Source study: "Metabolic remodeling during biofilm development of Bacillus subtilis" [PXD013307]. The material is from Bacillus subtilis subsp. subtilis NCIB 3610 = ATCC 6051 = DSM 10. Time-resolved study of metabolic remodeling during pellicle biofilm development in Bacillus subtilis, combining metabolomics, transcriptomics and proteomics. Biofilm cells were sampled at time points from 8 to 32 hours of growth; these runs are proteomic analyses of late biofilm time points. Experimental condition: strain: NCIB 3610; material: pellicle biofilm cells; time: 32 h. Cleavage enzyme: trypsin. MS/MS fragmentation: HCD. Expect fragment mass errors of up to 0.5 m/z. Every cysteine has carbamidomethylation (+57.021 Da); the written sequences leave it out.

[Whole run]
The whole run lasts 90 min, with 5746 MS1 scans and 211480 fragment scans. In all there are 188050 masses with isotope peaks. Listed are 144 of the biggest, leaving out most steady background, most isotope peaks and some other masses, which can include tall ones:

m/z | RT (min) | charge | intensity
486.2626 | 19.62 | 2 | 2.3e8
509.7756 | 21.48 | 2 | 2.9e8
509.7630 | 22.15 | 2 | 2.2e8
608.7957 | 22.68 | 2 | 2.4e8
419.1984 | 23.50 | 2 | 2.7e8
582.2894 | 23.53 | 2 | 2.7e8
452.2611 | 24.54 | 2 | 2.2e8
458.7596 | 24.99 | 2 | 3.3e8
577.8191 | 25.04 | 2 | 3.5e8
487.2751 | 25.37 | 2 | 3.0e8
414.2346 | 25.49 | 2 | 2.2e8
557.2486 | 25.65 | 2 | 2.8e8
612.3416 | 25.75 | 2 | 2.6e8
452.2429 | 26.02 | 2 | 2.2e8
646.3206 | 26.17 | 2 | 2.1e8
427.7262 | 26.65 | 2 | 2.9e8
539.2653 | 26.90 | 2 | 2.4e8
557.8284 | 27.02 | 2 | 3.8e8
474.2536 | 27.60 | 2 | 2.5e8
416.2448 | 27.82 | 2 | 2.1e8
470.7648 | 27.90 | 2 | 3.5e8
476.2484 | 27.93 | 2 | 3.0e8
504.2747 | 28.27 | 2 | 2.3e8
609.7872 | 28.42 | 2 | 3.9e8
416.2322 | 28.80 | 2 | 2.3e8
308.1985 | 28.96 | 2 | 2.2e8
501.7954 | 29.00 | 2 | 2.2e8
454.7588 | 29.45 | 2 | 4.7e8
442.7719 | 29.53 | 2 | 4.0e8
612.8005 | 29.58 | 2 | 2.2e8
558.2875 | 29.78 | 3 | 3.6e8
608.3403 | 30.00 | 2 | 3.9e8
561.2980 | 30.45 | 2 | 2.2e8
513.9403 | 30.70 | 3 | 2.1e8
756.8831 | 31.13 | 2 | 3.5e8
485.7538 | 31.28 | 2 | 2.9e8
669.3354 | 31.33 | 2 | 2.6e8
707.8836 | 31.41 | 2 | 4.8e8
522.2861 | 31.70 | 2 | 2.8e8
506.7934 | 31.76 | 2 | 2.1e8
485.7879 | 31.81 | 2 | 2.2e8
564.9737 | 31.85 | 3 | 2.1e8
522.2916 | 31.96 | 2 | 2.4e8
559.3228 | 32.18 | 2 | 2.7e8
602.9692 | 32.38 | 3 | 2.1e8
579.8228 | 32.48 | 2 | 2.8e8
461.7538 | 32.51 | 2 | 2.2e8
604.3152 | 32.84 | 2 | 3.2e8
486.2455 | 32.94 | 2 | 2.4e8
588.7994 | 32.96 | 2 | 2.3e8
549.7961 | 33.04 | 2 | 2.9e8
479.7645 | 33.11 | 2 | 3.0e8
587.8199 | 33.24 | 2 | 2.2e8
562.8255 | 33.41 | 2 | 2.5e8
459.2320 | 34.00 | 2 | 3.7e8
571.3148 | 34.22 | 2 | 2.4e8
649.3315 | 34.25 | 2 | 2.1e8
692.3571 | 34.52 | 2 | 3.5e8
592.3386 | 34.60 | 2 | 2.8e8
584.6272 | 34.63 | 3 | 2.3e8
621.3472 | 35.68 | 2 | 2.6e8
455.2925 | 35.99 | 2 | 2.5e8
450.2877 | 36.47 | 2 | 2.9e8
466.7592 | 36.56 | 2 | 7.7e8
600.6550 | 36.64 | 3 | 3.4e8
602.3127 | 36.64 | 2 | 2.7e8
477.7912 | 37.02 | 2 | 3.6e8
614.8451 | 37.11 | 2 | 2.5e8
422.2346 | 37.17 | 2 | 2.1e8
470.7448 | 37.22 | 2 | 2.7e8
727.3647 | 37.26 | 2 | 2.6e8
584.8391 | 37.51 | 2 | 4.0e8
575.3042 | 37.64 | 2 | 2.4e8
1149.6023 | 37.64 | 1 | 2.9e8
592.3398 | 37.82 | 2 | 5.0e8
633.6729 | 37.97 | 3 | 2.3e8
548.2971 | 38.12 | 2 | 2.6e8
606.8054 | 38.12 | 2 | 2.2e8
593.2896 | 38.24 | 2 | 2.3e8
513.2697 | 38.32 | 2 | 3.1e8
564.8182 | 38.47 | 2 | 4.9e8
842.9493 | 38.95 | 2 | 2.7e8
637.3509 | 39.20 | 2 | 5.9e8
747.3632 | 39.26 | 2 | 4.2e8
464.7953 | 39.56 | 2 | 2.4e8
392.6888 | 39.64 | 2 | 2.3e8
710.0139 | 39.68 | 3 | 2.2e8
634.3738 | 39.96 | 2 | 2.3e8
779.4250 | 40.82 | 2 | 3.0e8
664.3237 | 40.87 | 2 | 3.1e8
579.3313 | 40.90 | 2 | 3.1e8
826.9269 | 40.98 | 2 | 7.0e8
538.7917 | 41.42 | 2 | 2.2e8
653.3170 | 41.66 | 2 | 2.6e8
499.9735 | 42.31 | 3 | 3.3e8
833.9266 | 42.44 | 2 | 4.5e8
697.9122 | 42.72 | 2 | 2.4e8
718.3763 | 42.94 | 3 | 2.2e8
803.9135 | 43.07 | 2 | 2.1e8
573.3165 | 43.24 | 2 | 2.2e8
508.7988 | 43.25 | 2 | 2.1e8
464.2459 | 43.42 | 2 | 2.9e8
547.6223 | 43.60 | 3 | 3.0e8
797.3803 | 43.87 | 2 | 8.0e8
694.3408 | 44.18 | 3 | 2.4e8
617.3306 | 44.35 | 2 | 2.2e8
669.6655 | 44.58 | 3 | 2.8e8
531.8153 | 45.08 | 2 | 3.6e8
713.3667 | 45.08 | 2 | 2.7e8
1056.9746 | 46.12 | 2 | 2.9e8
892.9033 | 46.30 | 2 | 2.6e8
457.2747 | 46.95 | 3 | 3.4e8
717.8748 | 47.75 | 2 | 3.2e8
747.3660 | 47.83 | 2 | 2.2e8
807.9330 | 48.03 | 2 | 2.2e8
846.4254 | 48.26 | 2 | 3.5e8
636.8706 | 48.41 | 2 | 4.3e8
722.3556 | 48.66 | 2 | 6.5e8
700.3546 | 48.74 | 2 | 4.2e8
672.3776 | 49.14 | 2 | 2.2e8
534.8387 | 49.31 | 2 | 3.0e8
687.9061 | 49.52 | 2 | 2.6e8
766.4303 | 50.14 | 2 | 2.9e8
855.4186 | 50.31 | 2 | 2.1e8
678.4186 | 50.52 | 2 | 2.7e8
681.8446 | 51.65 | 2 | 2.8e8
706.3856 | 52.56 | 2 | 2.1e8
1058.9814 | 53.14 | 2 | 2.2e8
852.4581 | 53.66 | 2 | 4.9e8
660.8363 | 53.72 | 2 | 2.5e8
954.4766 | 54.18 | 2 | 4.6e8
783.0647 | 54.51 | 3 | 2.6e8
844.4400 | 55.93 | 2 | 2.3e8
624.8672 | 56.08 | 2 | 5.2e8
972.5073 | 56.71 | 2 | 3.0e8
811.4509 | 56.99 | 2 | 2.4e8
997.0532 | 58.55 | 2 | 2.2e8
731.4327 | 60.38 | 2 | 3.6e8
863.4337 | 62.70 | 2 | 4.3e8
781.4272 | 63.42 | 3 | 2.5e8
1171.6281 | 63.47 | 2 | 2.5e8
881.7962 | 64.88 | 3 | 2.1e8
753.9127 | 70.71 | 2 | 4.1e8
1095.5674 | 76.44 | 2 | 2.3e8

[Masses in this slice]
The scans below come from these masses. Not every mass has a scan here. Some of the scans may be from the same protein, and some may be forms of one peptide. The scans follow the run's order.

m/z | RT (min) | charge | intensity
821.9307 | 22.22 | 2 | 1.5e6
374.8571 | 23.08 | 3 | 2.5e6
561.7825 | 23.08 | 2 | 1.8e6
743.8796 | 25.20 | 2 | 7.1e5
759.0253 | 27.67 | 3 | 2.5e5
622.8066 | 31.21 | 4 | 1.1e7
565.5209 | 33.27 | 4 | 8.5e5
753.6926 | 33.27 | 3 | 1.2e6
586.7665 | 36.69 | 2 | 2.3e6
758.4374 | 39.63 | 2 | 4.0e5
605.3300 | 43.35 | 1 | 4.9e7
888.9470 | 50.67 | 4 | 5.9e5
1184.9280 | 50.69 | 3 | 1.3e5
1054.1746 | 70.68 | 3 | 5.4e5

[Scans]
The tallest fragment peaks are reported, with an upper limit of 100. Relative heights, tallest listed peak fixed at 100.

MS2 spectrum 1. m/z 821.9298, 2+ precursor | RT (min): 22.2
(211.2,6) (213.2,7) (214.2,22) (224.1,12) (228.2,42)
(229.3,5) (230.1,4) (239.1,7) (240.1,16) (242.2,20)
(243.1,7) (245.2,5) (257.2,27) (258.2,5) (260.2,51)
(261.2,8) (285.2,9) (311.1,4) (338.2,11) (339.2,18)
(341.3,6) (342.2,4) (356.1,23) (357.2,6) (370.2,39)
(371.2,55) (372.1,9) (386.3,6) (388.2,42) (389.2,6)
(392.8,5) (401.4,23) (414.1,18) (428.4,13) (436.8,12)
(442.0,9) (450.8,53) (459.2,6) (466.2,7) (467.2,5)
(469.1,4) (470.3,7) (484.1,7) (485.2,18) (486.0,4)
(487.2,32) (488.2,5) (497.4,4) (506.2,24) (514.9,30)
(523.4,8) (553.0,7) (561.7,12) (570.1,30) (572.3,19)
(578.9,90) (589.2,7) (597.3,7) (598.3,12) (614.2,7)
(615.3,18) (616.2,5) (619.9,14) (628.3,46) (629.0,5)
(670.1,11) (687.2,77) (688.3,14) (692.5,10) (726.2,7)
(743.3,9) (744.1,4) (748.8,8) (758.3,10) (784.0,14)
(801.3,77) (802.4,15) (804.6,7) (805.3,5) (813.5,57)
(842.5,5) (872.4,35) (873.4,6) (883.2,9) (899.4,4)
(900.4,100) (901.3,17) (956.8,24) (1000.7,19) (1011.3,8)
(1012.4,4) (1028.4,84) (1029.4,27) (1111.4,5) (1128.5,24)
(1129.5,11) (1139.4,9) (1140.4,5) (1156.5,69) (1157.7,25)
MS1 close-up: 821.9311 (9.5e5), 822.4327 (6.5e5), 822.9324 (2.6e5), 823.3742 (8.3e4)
Rank 1: RQEASDNVQQVQIK (prob. 99%)
Protein: Cyclic-di-AMP phosphodiesterase PgpH (pgpH, P46344)
Peaks accounted for:
- y2-H2O, 242.2
- a2, 257.2
- y2, 260.2
- b2, 285.2
- y3-H2O, 370.2
- y3-NH3, 371.2
- y3-NH3 isotope, 372.1
- a3, 386.3
- y3, 388.2
- y3 isotope, 389.2
- b7++, 401.4
- b3, 414.1
- b8++, 450.8
- y4-NH3, 470.3
- b4, 485.2
- b4 isotope, 486.0
- y4, 487.2
- y4 isotope, 488.2
- b9++, 514.9
- b5, 572.3
- b10++, 578.9
- y5-H2O, 597.3
- y5 or y11++, 615.3
- b11++, 628.3
- b6, 687.2
- b6 isotope, 688.3
- b12++, 692.5
- y6, 743.3
- b13++, 748.8
- b7, 801.3
- b7 isotope, 802.4
- y7, 842.5
- b8, 900.4
- b8 isotope, 901.3
- b9-NH3, 1011.3
- b9-NH3 isotope, 1012.4
- b9, 1028.4
- b9 isotope, 1029.4
- a10, 1128.5
- b10-NH3, 1139.4
- b10-NH3 isotope, 1140.4
- b10, 1156.5
- b10 isotope, 1157.7

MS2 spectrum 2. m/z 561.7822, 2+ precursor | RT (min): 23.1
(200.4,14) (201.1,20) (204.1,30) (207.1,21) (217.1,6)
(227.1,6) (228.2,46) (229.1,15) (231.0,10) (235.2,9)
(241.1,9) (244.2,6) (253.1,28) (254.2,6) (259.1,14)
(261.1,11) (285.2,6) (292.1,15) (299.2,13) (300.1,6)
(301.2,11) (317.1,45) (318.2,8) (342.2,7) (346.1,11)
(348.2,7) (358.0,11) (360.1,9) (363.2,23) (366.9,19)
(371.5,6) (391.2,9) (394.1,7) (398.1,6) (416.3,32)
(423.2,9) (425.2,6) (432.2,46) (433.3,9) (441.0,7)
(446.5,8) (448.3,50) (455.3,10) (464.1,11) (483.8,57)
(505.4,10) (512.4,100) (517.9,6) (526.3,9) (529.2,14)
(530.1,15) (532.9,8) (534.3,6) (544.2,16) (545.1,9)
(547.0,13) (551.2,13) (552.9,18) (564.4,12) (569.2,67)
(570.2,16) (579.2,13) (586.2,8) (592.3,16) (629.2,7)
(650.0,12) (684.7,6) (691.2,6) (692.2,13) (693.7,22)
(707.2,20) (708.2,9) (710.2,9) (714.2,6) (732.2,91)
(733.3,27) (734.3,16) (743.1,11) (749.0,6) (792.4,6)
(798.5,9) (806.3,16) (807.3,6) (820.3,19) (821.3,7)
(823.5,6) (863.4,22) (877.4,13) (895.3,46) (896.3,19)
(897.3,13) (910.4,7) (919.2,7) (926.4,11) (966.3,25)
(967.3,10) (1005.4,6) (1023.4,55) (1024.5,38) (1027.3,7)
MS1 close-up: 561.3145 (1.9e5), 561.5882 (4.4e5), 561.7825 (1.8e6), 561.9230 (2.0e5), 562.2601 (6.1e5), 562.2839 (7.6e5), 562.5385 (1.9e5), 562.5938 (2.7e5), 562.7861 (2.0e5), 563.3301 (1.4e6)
Rank 1: VGAYYHDLGK (prob. 99%)
Protein: Cyclic-di-AMP phosphodiesterase PgpH (pgpH, P46344)
Peaks accounted for:
- y2, 204.1
- b3, 228.2
- y5++, 285.2
- y3-H2O, 299.2
- y3, 317.1
- a4, 363.2
- b4, 391.2
- y4, 432.2
- y4 isotope, 433.3
- y7++, 448.3
- y8++, 483.8
- y9++, 512.4
- y5-H2O, 551.2
- p-H2O++, 552.9
- y5, 569.2
- y5 isotope, 570.2
- b6, 691.2
- y6-H2O, 714.2
- y6, 732.2
- y6 isotope, 733.3
- b7, 806.3
- b7 isotope, 807.3
- y7-H2O, 877.4
- y7, 895.3
- y7 isotope, 896.3
- y8, 966.3
- y8 isotope, 967.3
- y9-H2O, 1005.4
- y9, 1023.4
- y9 isotope, 1024.5

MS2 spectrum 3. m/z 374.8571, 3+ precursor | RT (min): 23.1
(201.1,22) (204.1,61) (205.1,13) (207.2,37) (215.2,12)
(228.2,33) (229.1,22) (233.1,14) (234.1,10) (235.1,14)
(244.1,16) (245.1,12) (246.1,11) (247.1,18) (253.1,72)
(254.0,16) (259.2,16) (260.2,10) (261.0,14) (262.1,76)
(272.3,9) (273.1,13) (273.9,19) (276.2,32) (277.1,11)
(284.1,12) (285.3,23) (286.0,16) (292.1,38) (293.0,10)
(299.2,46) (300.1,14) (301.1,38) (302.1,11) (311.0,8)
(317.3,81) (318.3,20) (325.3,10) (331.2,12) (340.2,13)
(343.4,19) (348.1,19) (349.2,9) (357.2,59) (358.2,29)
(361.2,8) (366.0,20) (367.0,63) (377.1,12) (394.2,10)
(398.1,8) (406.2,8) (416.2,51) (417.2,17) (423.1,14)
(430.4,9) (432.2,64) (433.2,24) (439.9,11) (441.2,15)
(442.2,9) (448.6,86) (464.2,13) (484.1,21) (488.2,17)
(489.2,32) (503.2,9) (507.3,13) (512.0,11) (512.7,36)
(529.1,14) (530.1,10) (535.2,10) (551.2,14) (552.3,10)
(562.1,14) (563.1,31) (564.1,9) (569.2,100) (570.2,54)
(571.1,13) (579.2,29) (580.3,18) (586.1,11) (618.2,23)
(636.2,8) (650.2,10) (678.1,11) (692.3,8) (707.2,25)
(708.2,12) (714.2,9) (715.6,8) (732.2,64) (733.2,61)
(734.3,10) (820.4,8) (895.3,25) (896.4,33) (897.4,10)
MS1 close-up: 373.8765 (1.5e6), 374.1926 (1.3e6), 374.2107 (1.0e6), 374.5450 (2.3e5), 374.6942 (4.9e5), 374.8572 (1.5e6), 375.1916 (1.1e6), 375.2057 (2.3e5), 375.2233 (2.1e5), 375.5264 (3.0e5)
Same neutral mass as scan 2, in a different charge state and at about the same time. Shared peaks include scan 2's y3, y4, y5, y5++, y6, y7, y7++ and y9++.
Rank 1: VGAYYHDLGK (prob. 99%)
Protein: Cyclic-di-AMP phosphodiesterase PgpH (pgpH, P46344)
Peaks accounted for:
- y2, 204.1
- b3, 228.2
- y5++, 285.3
- y3-H2O or y7+++, 299.2
- y3, 317.3
- y6++, 367.0
- y4, 432.2
- y4 isotope, 433.2
- y7++, 448.6
- b9++, 489.2
- y9++, 512.7
- y5, 569.2
- y6, 732.2
- y7, 895.3

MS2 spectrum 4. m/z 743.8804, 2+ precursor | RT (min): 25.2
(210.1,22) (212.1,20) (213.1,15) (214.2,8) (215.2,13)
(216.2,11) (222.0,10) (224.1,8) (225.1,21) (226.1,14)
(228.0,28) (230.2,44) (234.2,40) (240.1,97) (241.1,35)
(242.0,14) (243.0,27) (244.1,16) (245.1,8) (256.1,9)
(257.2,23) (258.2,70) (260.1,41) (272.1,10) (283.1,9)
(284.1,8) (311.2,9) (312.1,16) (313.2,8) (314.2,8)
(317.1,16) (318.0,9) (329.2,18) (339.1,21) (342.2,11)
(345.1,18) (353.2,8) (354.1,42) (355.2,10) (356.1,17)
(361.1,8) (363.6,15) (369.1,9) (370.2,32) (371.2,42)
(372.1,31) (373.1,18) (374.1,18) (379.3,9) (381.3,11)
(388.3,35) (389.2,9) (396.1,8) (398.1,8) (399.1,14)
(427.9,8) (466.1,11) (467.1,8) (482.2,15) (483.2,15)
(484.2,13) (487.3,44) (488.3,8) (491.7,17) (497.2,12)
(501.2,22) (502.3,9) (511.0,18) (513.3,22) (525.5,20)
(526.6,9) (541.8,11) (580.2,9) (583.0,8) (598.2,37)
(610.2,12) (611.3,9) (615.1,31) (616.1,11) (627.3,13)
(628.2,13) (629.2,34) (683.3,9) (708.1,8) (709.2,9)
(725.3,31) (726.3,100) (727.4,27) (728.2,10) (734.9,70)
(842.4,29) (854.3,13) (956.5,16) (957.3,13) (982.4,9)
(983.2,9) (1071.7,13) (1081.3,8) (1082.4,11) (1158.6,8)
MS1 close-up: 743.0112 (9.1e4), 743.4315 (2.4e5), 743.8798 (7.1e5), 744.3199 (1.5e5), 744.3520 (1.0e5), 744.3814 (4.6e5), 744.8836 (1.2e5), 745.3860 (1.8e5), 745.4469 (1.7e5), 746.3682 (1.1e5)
Relative to scan 1, this peptide measures about 156.10 Da lighter. The peaks in common include that scan's y2, y3, y4 and y7. Moved by the same mass: scan 1's b3 to 258.2 (b2 here), b4 to 329.2 (b3 here).
Rank 1: QEASDNVQQVQIK (prob. 99%)
Protein: Cyclic-di-AMP phosphodiesterase PgpH (pgpH, P46344)
Peaks accounted for:
- a2, 230.2
- b2-H2O, 240.1
- b2, 258.2
- y2, 260.1
- b3-H2O, 311.2
- b3-NH3, 312.1
- b3, 329.2
- y3-H2O, 370.2
- y3, 388.3
- y3 isotope, 389.2
- b4-H2O, 398.1
- b4-NH3, 399.1
- y4, 487.3
- y4 isotope, 488.3
- y5 or y11++, 615.1
- b6-NH3, 628.2
- b7-H2O or y6-NH3, 726.3
- p-H2O++, 734.9
- y7, 842.4
- b8-H2O, 854.3
- y8, 956.5
- b9-H2O, 982.4
- y9, 1071.7
- b10-H2O, 1081.3
- b10-NH3, 1082.4
- y10, 1158.6

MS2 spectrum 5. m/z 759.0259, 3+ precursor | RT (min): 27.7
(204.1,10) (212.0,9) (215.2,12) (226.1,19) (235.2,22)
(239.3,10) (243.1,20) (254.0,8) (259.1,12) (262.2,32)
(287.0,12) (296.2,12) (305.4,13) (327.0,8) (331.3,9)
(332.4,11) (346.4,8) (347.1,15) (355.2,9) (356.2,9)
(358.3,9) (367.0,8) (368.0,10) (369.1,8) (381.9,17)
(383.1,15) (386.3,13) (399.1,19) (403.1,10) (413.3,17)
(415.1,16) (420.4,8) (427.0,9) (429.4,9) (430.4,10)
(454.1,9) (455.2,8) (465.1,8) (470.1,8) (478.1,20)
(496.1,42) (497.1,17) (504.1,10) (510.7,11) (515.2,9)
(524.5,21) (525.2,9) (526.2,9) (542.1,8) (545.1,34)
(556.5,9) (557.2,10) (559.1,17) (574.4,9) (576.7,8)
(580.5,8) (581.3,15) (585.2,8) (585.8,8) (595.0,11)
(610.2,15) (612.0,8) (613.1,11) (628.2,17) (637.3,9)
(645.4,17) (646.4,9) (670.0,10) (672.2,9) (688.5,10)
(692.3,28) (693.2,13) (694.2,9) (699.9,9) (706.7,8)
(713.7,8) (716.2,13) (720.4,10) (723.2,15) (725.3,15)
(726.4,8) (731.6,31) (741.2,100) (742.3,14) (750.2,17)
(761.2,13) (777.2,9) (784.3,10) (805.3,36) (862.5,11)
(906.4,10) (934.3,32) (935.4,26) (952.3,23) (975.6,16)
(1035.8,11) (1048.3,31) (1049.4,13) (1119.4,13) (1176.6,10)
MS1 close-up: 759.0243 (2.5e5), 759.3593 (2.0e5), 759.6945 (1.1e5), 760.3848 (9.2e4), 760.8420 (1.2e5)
Rank 1: RPQYFIENQM(ox)NIDNPHDK (prob. 99%)
Protein: Cyclic-di-AMP phosphodiesterase PgpH (pgpH, P46344)
Peaks accounted for:
- a2, 226.1
- b2, 254.0
- y2, 262.2
- y9+++, 367.0
- y3, 399.1
- y4, 496.1
- y4 isotope, 497.1
- b4, 545.1
- y5, 610.2
- b5, 692.3
- b5 isotope, 693.2
- y6, 725.3
- y6 isotope, 726.4
- b6, 805.3
- b7, 934.3
- y8, 952.3
- b8, 1048.3
- b8 isotope, 1049.4
- b9, 1176.6

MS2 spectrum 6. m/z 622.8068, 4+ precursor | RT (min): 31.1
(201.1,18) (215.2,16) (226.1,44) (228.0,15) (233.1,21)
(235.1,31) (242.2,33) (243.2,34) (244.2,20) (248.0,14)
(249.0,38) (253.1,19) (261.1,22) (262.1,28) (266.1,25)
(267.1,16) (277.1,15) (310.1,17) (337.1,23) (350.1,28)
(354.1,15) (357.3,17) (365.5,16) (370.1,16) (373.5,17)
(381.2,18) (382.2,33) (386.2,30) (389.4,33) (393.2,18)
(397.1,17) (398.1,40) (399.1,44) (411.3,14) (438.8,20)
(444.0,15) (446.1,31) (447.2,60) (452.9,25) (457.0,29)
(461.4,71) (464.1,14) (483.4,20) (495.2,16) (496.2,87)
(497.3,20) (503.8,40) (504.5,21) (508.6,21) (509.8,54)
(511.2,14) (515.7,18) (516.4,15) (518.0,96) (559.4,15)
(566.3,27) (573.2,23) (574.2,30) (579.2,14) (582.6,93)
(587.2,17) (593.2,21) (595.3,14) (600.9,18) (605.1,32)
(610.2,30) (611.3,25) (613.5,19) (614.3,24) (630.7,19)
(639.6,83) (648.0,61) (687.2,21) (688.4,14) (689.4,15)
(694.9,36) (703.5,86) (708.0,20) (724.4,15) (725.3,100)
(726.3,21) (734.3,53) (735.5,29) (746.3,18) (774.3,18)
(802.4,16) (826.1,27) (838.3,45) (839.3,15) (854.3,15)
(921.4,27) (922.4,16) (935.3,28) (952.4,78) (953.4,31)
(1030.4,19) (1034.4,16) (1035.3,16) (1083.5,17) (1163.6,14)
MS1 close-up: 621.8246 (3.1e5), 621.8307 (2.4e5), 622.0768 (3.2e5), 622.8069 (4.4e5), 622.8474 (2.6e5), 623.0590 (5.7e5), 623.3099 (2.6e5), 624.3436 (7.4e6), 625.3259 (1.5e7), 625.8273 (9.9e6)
Compared with scan 5, this peptide measures about 213.14 Da heavier. Recurring here: that scan's y2, y3, y4, y5, y6 and y8.
Rank 1: TKRPQYFIENQMNIDNPHDK (prob. 99%)
Protein: Cyclic-di-AMP phosphodiesterase PgpH (pgpH, P46344)
Peaks accounted for:
- b4++, 242.2
- y2, 262.1
- b3, 386.2
- y3, 399.1
- b7++, 461.4
- y4, 496.2
- y4 isotope, 497.3
- b8++, 518.0
- y5-NH3 or b5-H2O, 593.2
- y5, 610.2
- b10++, 639.6
- b11++, 703.5
- y6, 725.3
- y6 isotope, 726.3
- a6, 746.3
- b6, 774.3
- b13++, 826.1
- y7, 838.3
- y7 isotope, 839.3
- b7, 921.4
- b7 isotope, 922.4
- y8-NH3, 935.3
- y8, 952.4
- y8 isotope, 953.4
- y9, 1083.5
- b9, 1163.6

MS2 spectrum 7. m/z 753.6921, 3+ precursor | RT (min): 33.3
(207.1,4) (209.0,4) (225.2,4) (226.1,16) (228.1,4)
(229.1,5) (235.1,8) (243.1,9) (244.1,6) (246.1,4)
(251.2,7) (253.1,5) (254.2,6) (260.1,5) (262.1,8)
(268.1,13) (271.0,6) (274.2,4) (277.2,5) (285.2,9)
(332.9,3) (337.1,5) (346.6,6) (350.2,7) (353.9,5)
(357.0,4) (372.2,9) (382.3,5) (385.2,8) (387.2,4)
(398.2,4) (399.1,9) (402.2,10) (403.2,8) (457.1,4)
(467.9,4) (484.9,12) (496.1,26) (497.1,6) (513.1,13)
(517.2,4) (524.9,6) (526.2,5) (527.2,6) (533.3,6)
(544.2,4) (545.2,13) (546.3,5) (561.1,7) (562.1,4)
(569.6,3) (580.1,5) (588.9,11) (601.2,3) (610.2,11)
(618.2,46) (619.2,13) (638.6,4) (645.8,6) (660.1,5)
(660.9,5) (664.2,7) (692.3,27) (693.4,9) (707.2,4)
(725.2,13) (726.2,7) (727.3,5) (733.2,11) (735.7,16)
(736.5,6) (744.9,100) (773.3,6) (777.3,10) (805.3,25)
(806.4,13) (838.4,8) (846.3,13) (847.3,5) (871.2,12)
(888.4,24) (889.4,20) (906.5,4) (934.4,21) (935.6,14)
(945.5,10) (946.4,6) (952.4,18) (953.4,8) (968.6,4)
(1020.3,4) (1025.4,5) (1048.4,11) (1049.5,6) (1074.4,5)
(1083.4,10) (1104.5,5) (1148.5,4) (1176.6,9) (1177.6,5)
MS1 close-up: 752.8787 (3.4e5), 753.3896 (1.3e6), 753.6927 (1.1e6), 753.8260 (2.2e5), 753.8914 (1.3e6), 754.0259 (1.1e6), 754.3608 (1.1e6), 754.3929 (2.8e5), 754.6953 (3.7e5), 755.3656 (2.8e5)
Relative to scan 5, this peptide measures about 16.00 Da lighter. Shared peaks include scan 5's b8, b9, y2, y3, y4, y5, y6 and y8.
Rank 1: RPQYFIENQMNIDNPHDK (prob. 99%)
Protein: Cyclic-di-AMP phosphodiesterase PgpH (pgpH, P46344)
Peaks accounted for:
- a2, 226.1
- y2, 262.1
- y3, 399.1
- y4, 496.1
- y4 isotope, 497.1
- b4-H2O, 527.2
- b4, 545.2
- b4 isotope, 546.3
- b9++, 588.9
- y5, 610.2
- b5, 692.3
- b5 isotope, 693.4
- y6-H2O, 707.2
- y6, 725.2
- y6 isotope, 726.2
- a6, 777.3
- b6, 805.3
- b6 isotope, 806.4
- y7, 838.4
- b7, 934.4
- b7 isotope, 935.6
- y8, 952.4
- y8 isotope, 953.4
- b8, 1048.4
- b8 isotope, 1049.5
- y9, 1083.4
- b9, 1176.6
- b9 isotope, 1177.6

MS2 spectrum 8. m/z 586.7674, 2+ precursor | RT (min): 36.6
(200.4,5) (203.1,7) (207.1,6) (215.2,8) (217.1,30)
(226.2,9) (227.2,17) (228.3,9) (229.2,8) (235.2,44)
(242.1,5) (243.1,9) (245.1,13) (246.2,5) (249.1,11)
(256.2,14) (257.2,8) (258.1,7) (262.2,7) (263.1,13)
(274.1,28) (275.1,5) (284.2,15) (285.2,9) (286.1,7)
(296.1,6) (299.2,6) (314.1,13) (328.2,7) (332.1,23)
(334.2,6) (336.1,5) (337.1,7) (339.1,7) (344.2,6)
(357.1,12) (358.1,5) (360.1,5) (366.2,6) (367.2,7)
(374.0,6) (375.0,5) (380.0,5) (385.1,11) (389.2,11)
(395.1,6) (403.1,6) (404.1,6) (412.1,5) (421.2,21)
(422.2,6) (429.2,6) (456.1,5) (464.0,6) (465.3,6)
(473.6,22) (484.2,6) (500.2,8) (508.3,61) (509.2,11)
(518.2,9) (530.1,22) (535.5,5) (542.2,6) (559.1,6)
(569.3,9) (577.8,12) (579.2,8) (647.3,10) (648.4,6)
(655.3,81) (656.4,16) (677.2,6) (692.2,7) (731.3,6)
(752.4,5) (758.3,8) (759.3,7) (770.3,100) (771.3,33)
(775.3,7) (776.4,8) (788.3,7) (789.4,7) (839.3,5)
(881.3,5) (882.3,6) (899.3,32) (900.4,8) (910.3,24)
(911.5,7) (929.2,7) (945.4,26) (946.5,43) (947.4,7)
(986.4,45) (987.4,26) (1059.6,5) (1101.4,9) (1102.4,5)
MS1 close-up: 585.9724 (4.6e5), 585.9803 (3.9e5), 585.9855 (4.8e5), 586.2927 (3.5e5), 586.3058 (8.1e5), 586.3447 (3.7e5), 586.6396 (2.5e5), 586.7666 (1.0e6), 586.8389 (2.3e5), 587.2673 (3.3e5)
Rank 1: ADSEDFSFVR (prob. 99%)
Protein: Cyclic-di-AMP phosphodiesterase PgpH (pgpH, P46344)
Peaks accounted for:
- y2-H2O, 256.2
- y2 or b3, 274.1
- y5++, 328.2
- b4-H2O, 385.1
- b4, 403.1
- y3, 421.2
- y3 isotope, 422.2
- y4, 508.3
- y4 isotope, 509.2
- b5, 518.2
- p-H2O++, 577.8
- b6-H2O, 647.3
- y5, 655.3
- y5 isotope, 656.4
- y6, 770.3
- y6 isotope, 771.3
- y7 or b8, 899.3
- y8, 986.4
- y8 isotope, 987.4
- y9, 1101.4
- y9 isotope, 1102.4

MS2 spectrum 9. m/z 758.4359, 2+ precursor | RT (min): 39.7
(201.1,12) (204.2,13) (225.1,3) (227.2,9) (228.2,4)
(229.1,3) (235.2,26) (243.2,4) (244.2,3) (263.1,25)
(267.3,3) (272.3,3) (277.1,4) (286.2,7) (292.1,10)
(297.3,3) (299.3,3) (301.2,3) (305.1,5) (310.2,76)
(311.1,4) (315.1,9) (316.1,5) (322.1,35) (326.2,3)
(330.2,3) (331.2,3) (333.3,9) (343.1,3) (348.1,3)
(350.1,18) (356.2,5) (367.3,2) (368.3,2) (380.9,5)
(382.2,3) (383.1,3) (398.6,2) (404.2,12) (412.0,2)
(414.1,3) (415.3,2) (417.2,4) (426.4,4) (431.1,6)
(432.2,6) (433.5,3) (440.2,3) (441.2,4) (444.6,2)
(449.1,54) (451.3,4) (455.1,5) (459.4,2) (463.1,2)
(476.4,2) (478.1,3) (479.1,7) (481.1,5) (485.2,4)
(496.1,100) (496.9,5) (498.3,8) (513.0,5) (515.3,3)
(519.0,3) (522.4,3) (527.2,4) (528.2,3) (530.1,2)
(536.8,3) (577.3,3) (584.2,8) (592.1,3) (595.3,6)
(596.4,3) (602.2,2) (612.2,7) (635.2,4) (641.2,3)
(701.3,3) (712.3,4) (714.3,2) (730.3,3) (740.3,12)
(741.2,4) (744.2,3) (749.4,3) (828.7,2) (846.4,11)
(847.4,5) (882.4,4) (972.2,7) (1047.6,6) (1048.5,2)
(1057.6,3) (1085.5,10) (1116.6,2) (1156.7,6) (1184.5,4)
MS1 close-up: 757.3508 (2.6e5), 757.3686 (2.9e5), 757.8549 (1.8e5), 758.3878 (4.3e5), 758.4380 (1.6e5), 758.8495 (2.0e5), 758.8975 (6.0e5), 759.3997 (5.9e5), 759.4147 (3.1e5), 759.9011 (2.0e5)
Rank 1: LLELSNPNHPLLR (prob. 90%)
Protein: Cyclic-di-AMP phosphodiesterase PgpH (pgpH, P46344)
Peaks accounted for:
- b2, 227.2
- b3, 356.2
- b4-H2O, 451.3
- y4, 498.3
- y5, 635.2
- y7, 846.4
- y7 isotope, 847.4
- y9, 1047.6
- y9 isotope, 1048.5

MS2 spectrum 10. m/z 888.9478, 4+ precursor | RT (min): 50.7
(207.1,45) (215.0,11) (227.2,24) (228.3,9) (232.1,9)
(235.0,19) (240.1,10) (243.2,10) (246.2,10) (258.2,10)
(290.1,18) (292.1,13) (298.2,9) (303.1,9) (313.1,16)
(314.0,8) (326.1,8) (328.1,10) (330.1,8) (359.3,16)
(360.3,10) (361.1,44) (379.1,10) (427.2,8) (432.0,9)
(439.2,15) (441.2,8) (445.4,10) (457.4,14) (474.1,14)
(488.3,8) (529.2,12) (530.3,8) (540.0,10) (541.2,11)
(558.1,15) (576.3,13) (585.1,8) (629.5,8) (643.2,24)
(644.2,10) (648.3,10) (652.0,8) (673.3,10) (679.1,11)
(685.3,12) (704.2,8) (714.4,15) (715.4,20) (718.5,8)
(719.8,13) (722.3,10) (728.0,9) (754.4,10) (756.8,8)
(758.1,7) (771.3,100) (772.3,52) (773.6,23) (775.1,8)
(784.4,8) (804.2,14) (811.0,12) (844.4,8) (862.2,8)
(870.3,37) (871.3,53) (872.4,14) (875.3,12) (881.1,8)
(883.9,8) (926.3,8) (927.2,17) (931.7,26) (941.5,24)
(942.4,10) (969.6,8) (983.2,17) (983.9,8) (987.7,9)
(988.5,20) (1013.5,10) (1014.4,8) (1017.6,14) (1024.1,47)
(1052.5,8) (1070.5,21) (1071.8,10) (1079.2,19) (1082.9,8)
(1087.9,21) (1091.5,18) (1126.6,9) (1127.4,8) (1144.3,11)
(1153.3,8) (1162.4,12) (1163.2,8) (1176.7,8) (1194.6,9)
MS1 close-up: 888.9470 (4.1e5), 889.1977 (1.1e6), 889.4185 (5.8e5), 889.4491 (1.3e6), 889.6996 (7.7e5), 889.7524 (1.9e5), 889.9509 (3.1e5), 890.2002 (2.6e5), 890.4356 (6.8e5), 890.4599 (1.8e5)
Rank 1: ILTETPGTYHHSVMVANLSEAACEAVGANGLLAR (prob. 99%)
Protein: Cyclic-di-AMP phosphodiesterase PgpH (pgpH, P46344)
Peaks accounted for:
- b2, 227.2
- y2, 246.2
- b3, 328.1
- y3, 359.3
- b4-H2O, 439.2
- y5, 529.2
- b5, 558.1
- y6, 643.2
- y6 isotope, 644.2
- y7, 714.4
- y8-NH3, 754.4
- y8, 771.3
- y8 isotope, 772.3
- b14++, 784.4
- y9, 870.3
- b24+++, 871.3
- b17++, 926.3
- y10, 941.5
- y10 isotope, 942.4
- b18++, 983.2
- y11-H2O, 1052.5
- y11, 1070.5
- b21++, 1126.6

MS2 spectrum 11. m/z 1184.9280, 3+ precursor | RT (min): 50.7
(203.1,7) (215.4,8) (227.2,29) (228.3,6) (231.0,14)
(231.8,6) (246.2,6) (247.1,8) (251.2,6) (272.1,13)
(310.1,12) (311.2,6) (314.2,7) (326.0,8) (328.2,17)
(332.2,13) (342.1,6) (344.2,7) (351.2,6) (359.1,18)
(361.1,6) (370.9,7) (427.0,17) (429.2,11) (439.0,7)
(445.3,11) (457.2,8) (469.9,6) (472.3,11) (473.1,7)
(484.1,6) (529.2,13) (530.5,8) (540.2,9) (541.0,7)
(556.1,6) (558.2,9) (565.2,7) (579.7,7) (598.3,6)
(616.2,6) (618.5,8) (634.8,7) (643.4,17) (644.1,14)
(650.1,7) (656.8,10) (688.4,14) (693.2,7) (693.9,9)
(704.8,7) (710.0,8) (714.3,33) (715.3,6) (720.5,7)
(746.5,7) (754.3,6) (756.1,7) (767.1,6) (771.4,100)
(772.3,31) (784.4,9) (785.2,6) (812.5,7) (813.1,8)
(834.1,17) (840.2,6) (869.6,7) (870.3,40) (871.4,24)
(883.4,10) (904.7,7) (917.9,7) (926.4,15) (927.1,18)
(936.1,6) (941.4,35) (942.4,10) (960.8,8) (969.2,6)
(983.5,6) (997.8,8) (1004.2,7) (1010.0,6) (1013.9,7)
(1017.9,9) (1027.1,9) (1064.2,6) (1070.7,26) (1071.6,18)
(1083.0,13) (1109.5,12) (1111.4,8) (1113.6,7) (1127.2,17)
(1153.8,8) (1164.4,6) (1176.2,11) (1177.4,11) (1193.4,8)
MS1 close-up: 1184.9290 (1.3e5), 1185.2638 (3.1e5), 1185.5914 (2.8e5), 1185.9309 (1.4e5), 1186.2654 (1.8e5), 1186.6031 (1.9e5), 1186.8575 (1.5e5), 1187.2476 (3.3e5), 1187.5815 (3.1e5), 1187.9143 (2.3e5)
Same neutral mass as scan 10, in a different charge state and at about the same time. Shared peaks include that scan's y3, y5, y6, y7, y8, y9, y10 and y11.
Rank 1: ILTETPGTYHHSVMVANLSEAACEAVGANGLLAR (prob. 99%)
Protein: Cyclic-di-AMP phosphodiesterase PgpH (pgpH, P46344)
Peaks accounted for:
- b2, 227.2
- y2, 246.2
- b3-H2O, 310.1
- b3, 328.2
- y3, 359.1
- b4, 457.2
- y4, 472.3
- y5, 529.2
- b5-H2O, 540.2
- b5, 558.2
- y6, 643.4
- y7, 714.3
- y7 isotope, 715.3
- y8, 771.4
- y8 isotope, 772.3
- b14++, 784.4
- b15++, 834.1
- y9, 870.3
- y9 isotope, 871.4
- b17++, 926.4
- y10, 941.4
- y10 isotope, 942.4
- y11, 1070.7
- y11 isotope, 1071.6
- b10, 1113.6

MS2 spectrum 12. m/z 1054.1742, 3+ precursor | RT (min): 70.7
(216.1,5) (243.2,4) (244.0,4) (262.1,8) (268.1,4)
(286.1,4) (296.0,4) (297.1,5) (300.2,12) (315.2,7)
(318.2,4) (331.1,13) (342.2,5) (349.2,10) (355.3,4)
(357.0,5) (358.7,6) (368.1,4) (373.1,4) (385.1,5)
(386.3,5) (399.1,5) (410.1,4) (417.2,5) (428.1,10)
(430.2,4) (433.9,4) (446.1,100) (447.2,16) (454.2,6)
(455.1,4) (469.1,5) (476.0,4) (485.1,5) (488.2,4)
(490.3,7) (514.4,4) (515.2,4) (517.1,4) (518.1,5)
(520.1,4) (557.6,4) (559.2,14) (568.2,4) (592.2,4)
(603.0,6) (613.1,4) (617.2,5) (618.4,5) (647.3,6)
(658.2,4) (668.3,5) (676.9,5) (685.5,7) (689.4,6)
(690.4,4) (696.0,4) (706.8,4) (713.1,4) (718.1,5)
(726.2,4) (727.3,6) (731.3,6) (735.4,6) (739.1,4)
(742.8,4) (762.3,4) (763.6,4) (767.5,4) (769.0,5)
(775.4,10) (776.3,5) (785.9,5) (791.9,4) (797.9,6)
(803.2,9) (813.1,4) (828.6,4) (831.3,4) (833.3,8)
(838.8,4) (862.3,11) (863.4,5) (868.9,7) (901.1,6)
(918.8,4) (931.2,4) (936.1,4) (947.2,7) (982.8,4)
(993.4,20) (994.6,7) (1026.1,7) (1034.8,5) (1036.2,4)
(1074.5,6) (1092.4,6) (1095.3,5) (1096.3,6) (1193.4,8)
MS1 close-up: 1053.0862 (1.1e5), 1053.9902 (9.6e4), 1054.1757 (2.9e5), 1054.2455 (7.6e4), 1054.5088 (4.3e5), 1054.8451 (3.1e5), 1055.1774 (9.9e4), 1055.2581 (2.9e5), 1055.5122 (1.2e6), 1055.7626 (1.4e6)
Rank 1: ADSEDFSFVRDTVITAVNTVMSSEIPSDK (prob. 99%)
Protein: Cyclic-di-AMP phosphodiesterase PgpH (pgpH, P46344)
Peaks accounted for:
- y2, 262.1
- y3-H2O, 331.1
- y3, 349.2
- y4-H2O, 428.1
- y4, 446.1
- y4 isotope, 447.2
- b5, 518.1
- y5, 559.2
- y7, 775.4
- y7 isotope, 776.3
- b15-H2O++, 833.3
- y8, 862.3
- y8 isotope, 863.4
- y9, 993.4
- y9 isotope, 994.6
- y10-H2O, 1074.5
- y10, 1092.4

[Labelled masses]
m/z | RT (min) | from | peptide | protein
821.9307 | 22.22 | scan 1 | RQEASDNVQQVQIK | pgpH
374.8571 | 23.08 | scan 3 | VGAYYHDLGK | pgpH
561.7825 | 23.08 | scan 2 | VGAYYHDLGK | pgpH
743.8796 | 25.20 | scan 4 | QEASDNVQQVQIK | pgpH
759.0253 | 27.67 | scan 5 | RPQYFIENQM(ox)NIDNPHDK | pgpH
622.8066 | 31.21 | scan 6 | TKRPQYFIENQMNIDNPHDK | pgpH
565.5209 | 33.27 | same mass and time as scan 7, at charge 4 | RPQYFIENQMNIDNPHDK | pgpH
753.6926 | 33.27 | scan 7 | RPQYFIENQMNIDNPHDK | pgpH
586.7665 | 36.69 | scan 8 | ADSEDFSFVR | pgpH
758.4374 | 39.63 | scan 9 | LLELSNPNHPLLR | pgpH
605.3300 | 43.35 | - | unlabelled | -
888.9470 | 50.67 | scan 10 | ILTETPGTYHHSVMVANLSEAACEAVGANGLLAR | pgpH
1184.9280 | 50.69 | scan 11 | ILTETPGTYHHSVMVANLSEAACEAVGANGLLAR | pgpH
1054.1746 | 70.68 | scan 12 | ADSEDFSFVRDTVITAVNTVMSSEIPSDK | pgpH

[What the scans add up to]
- Scans 1, 2, 3, 4, 5, 6, 7, 8, 9, 10, 11 and 12: 9 peptides of Cyclic-di-AMP phosphodiesterase PgpH (pgpH, P46344). These scans cover residues 155-183, 231-244, 480-492 and 494-557 of its 711 residues.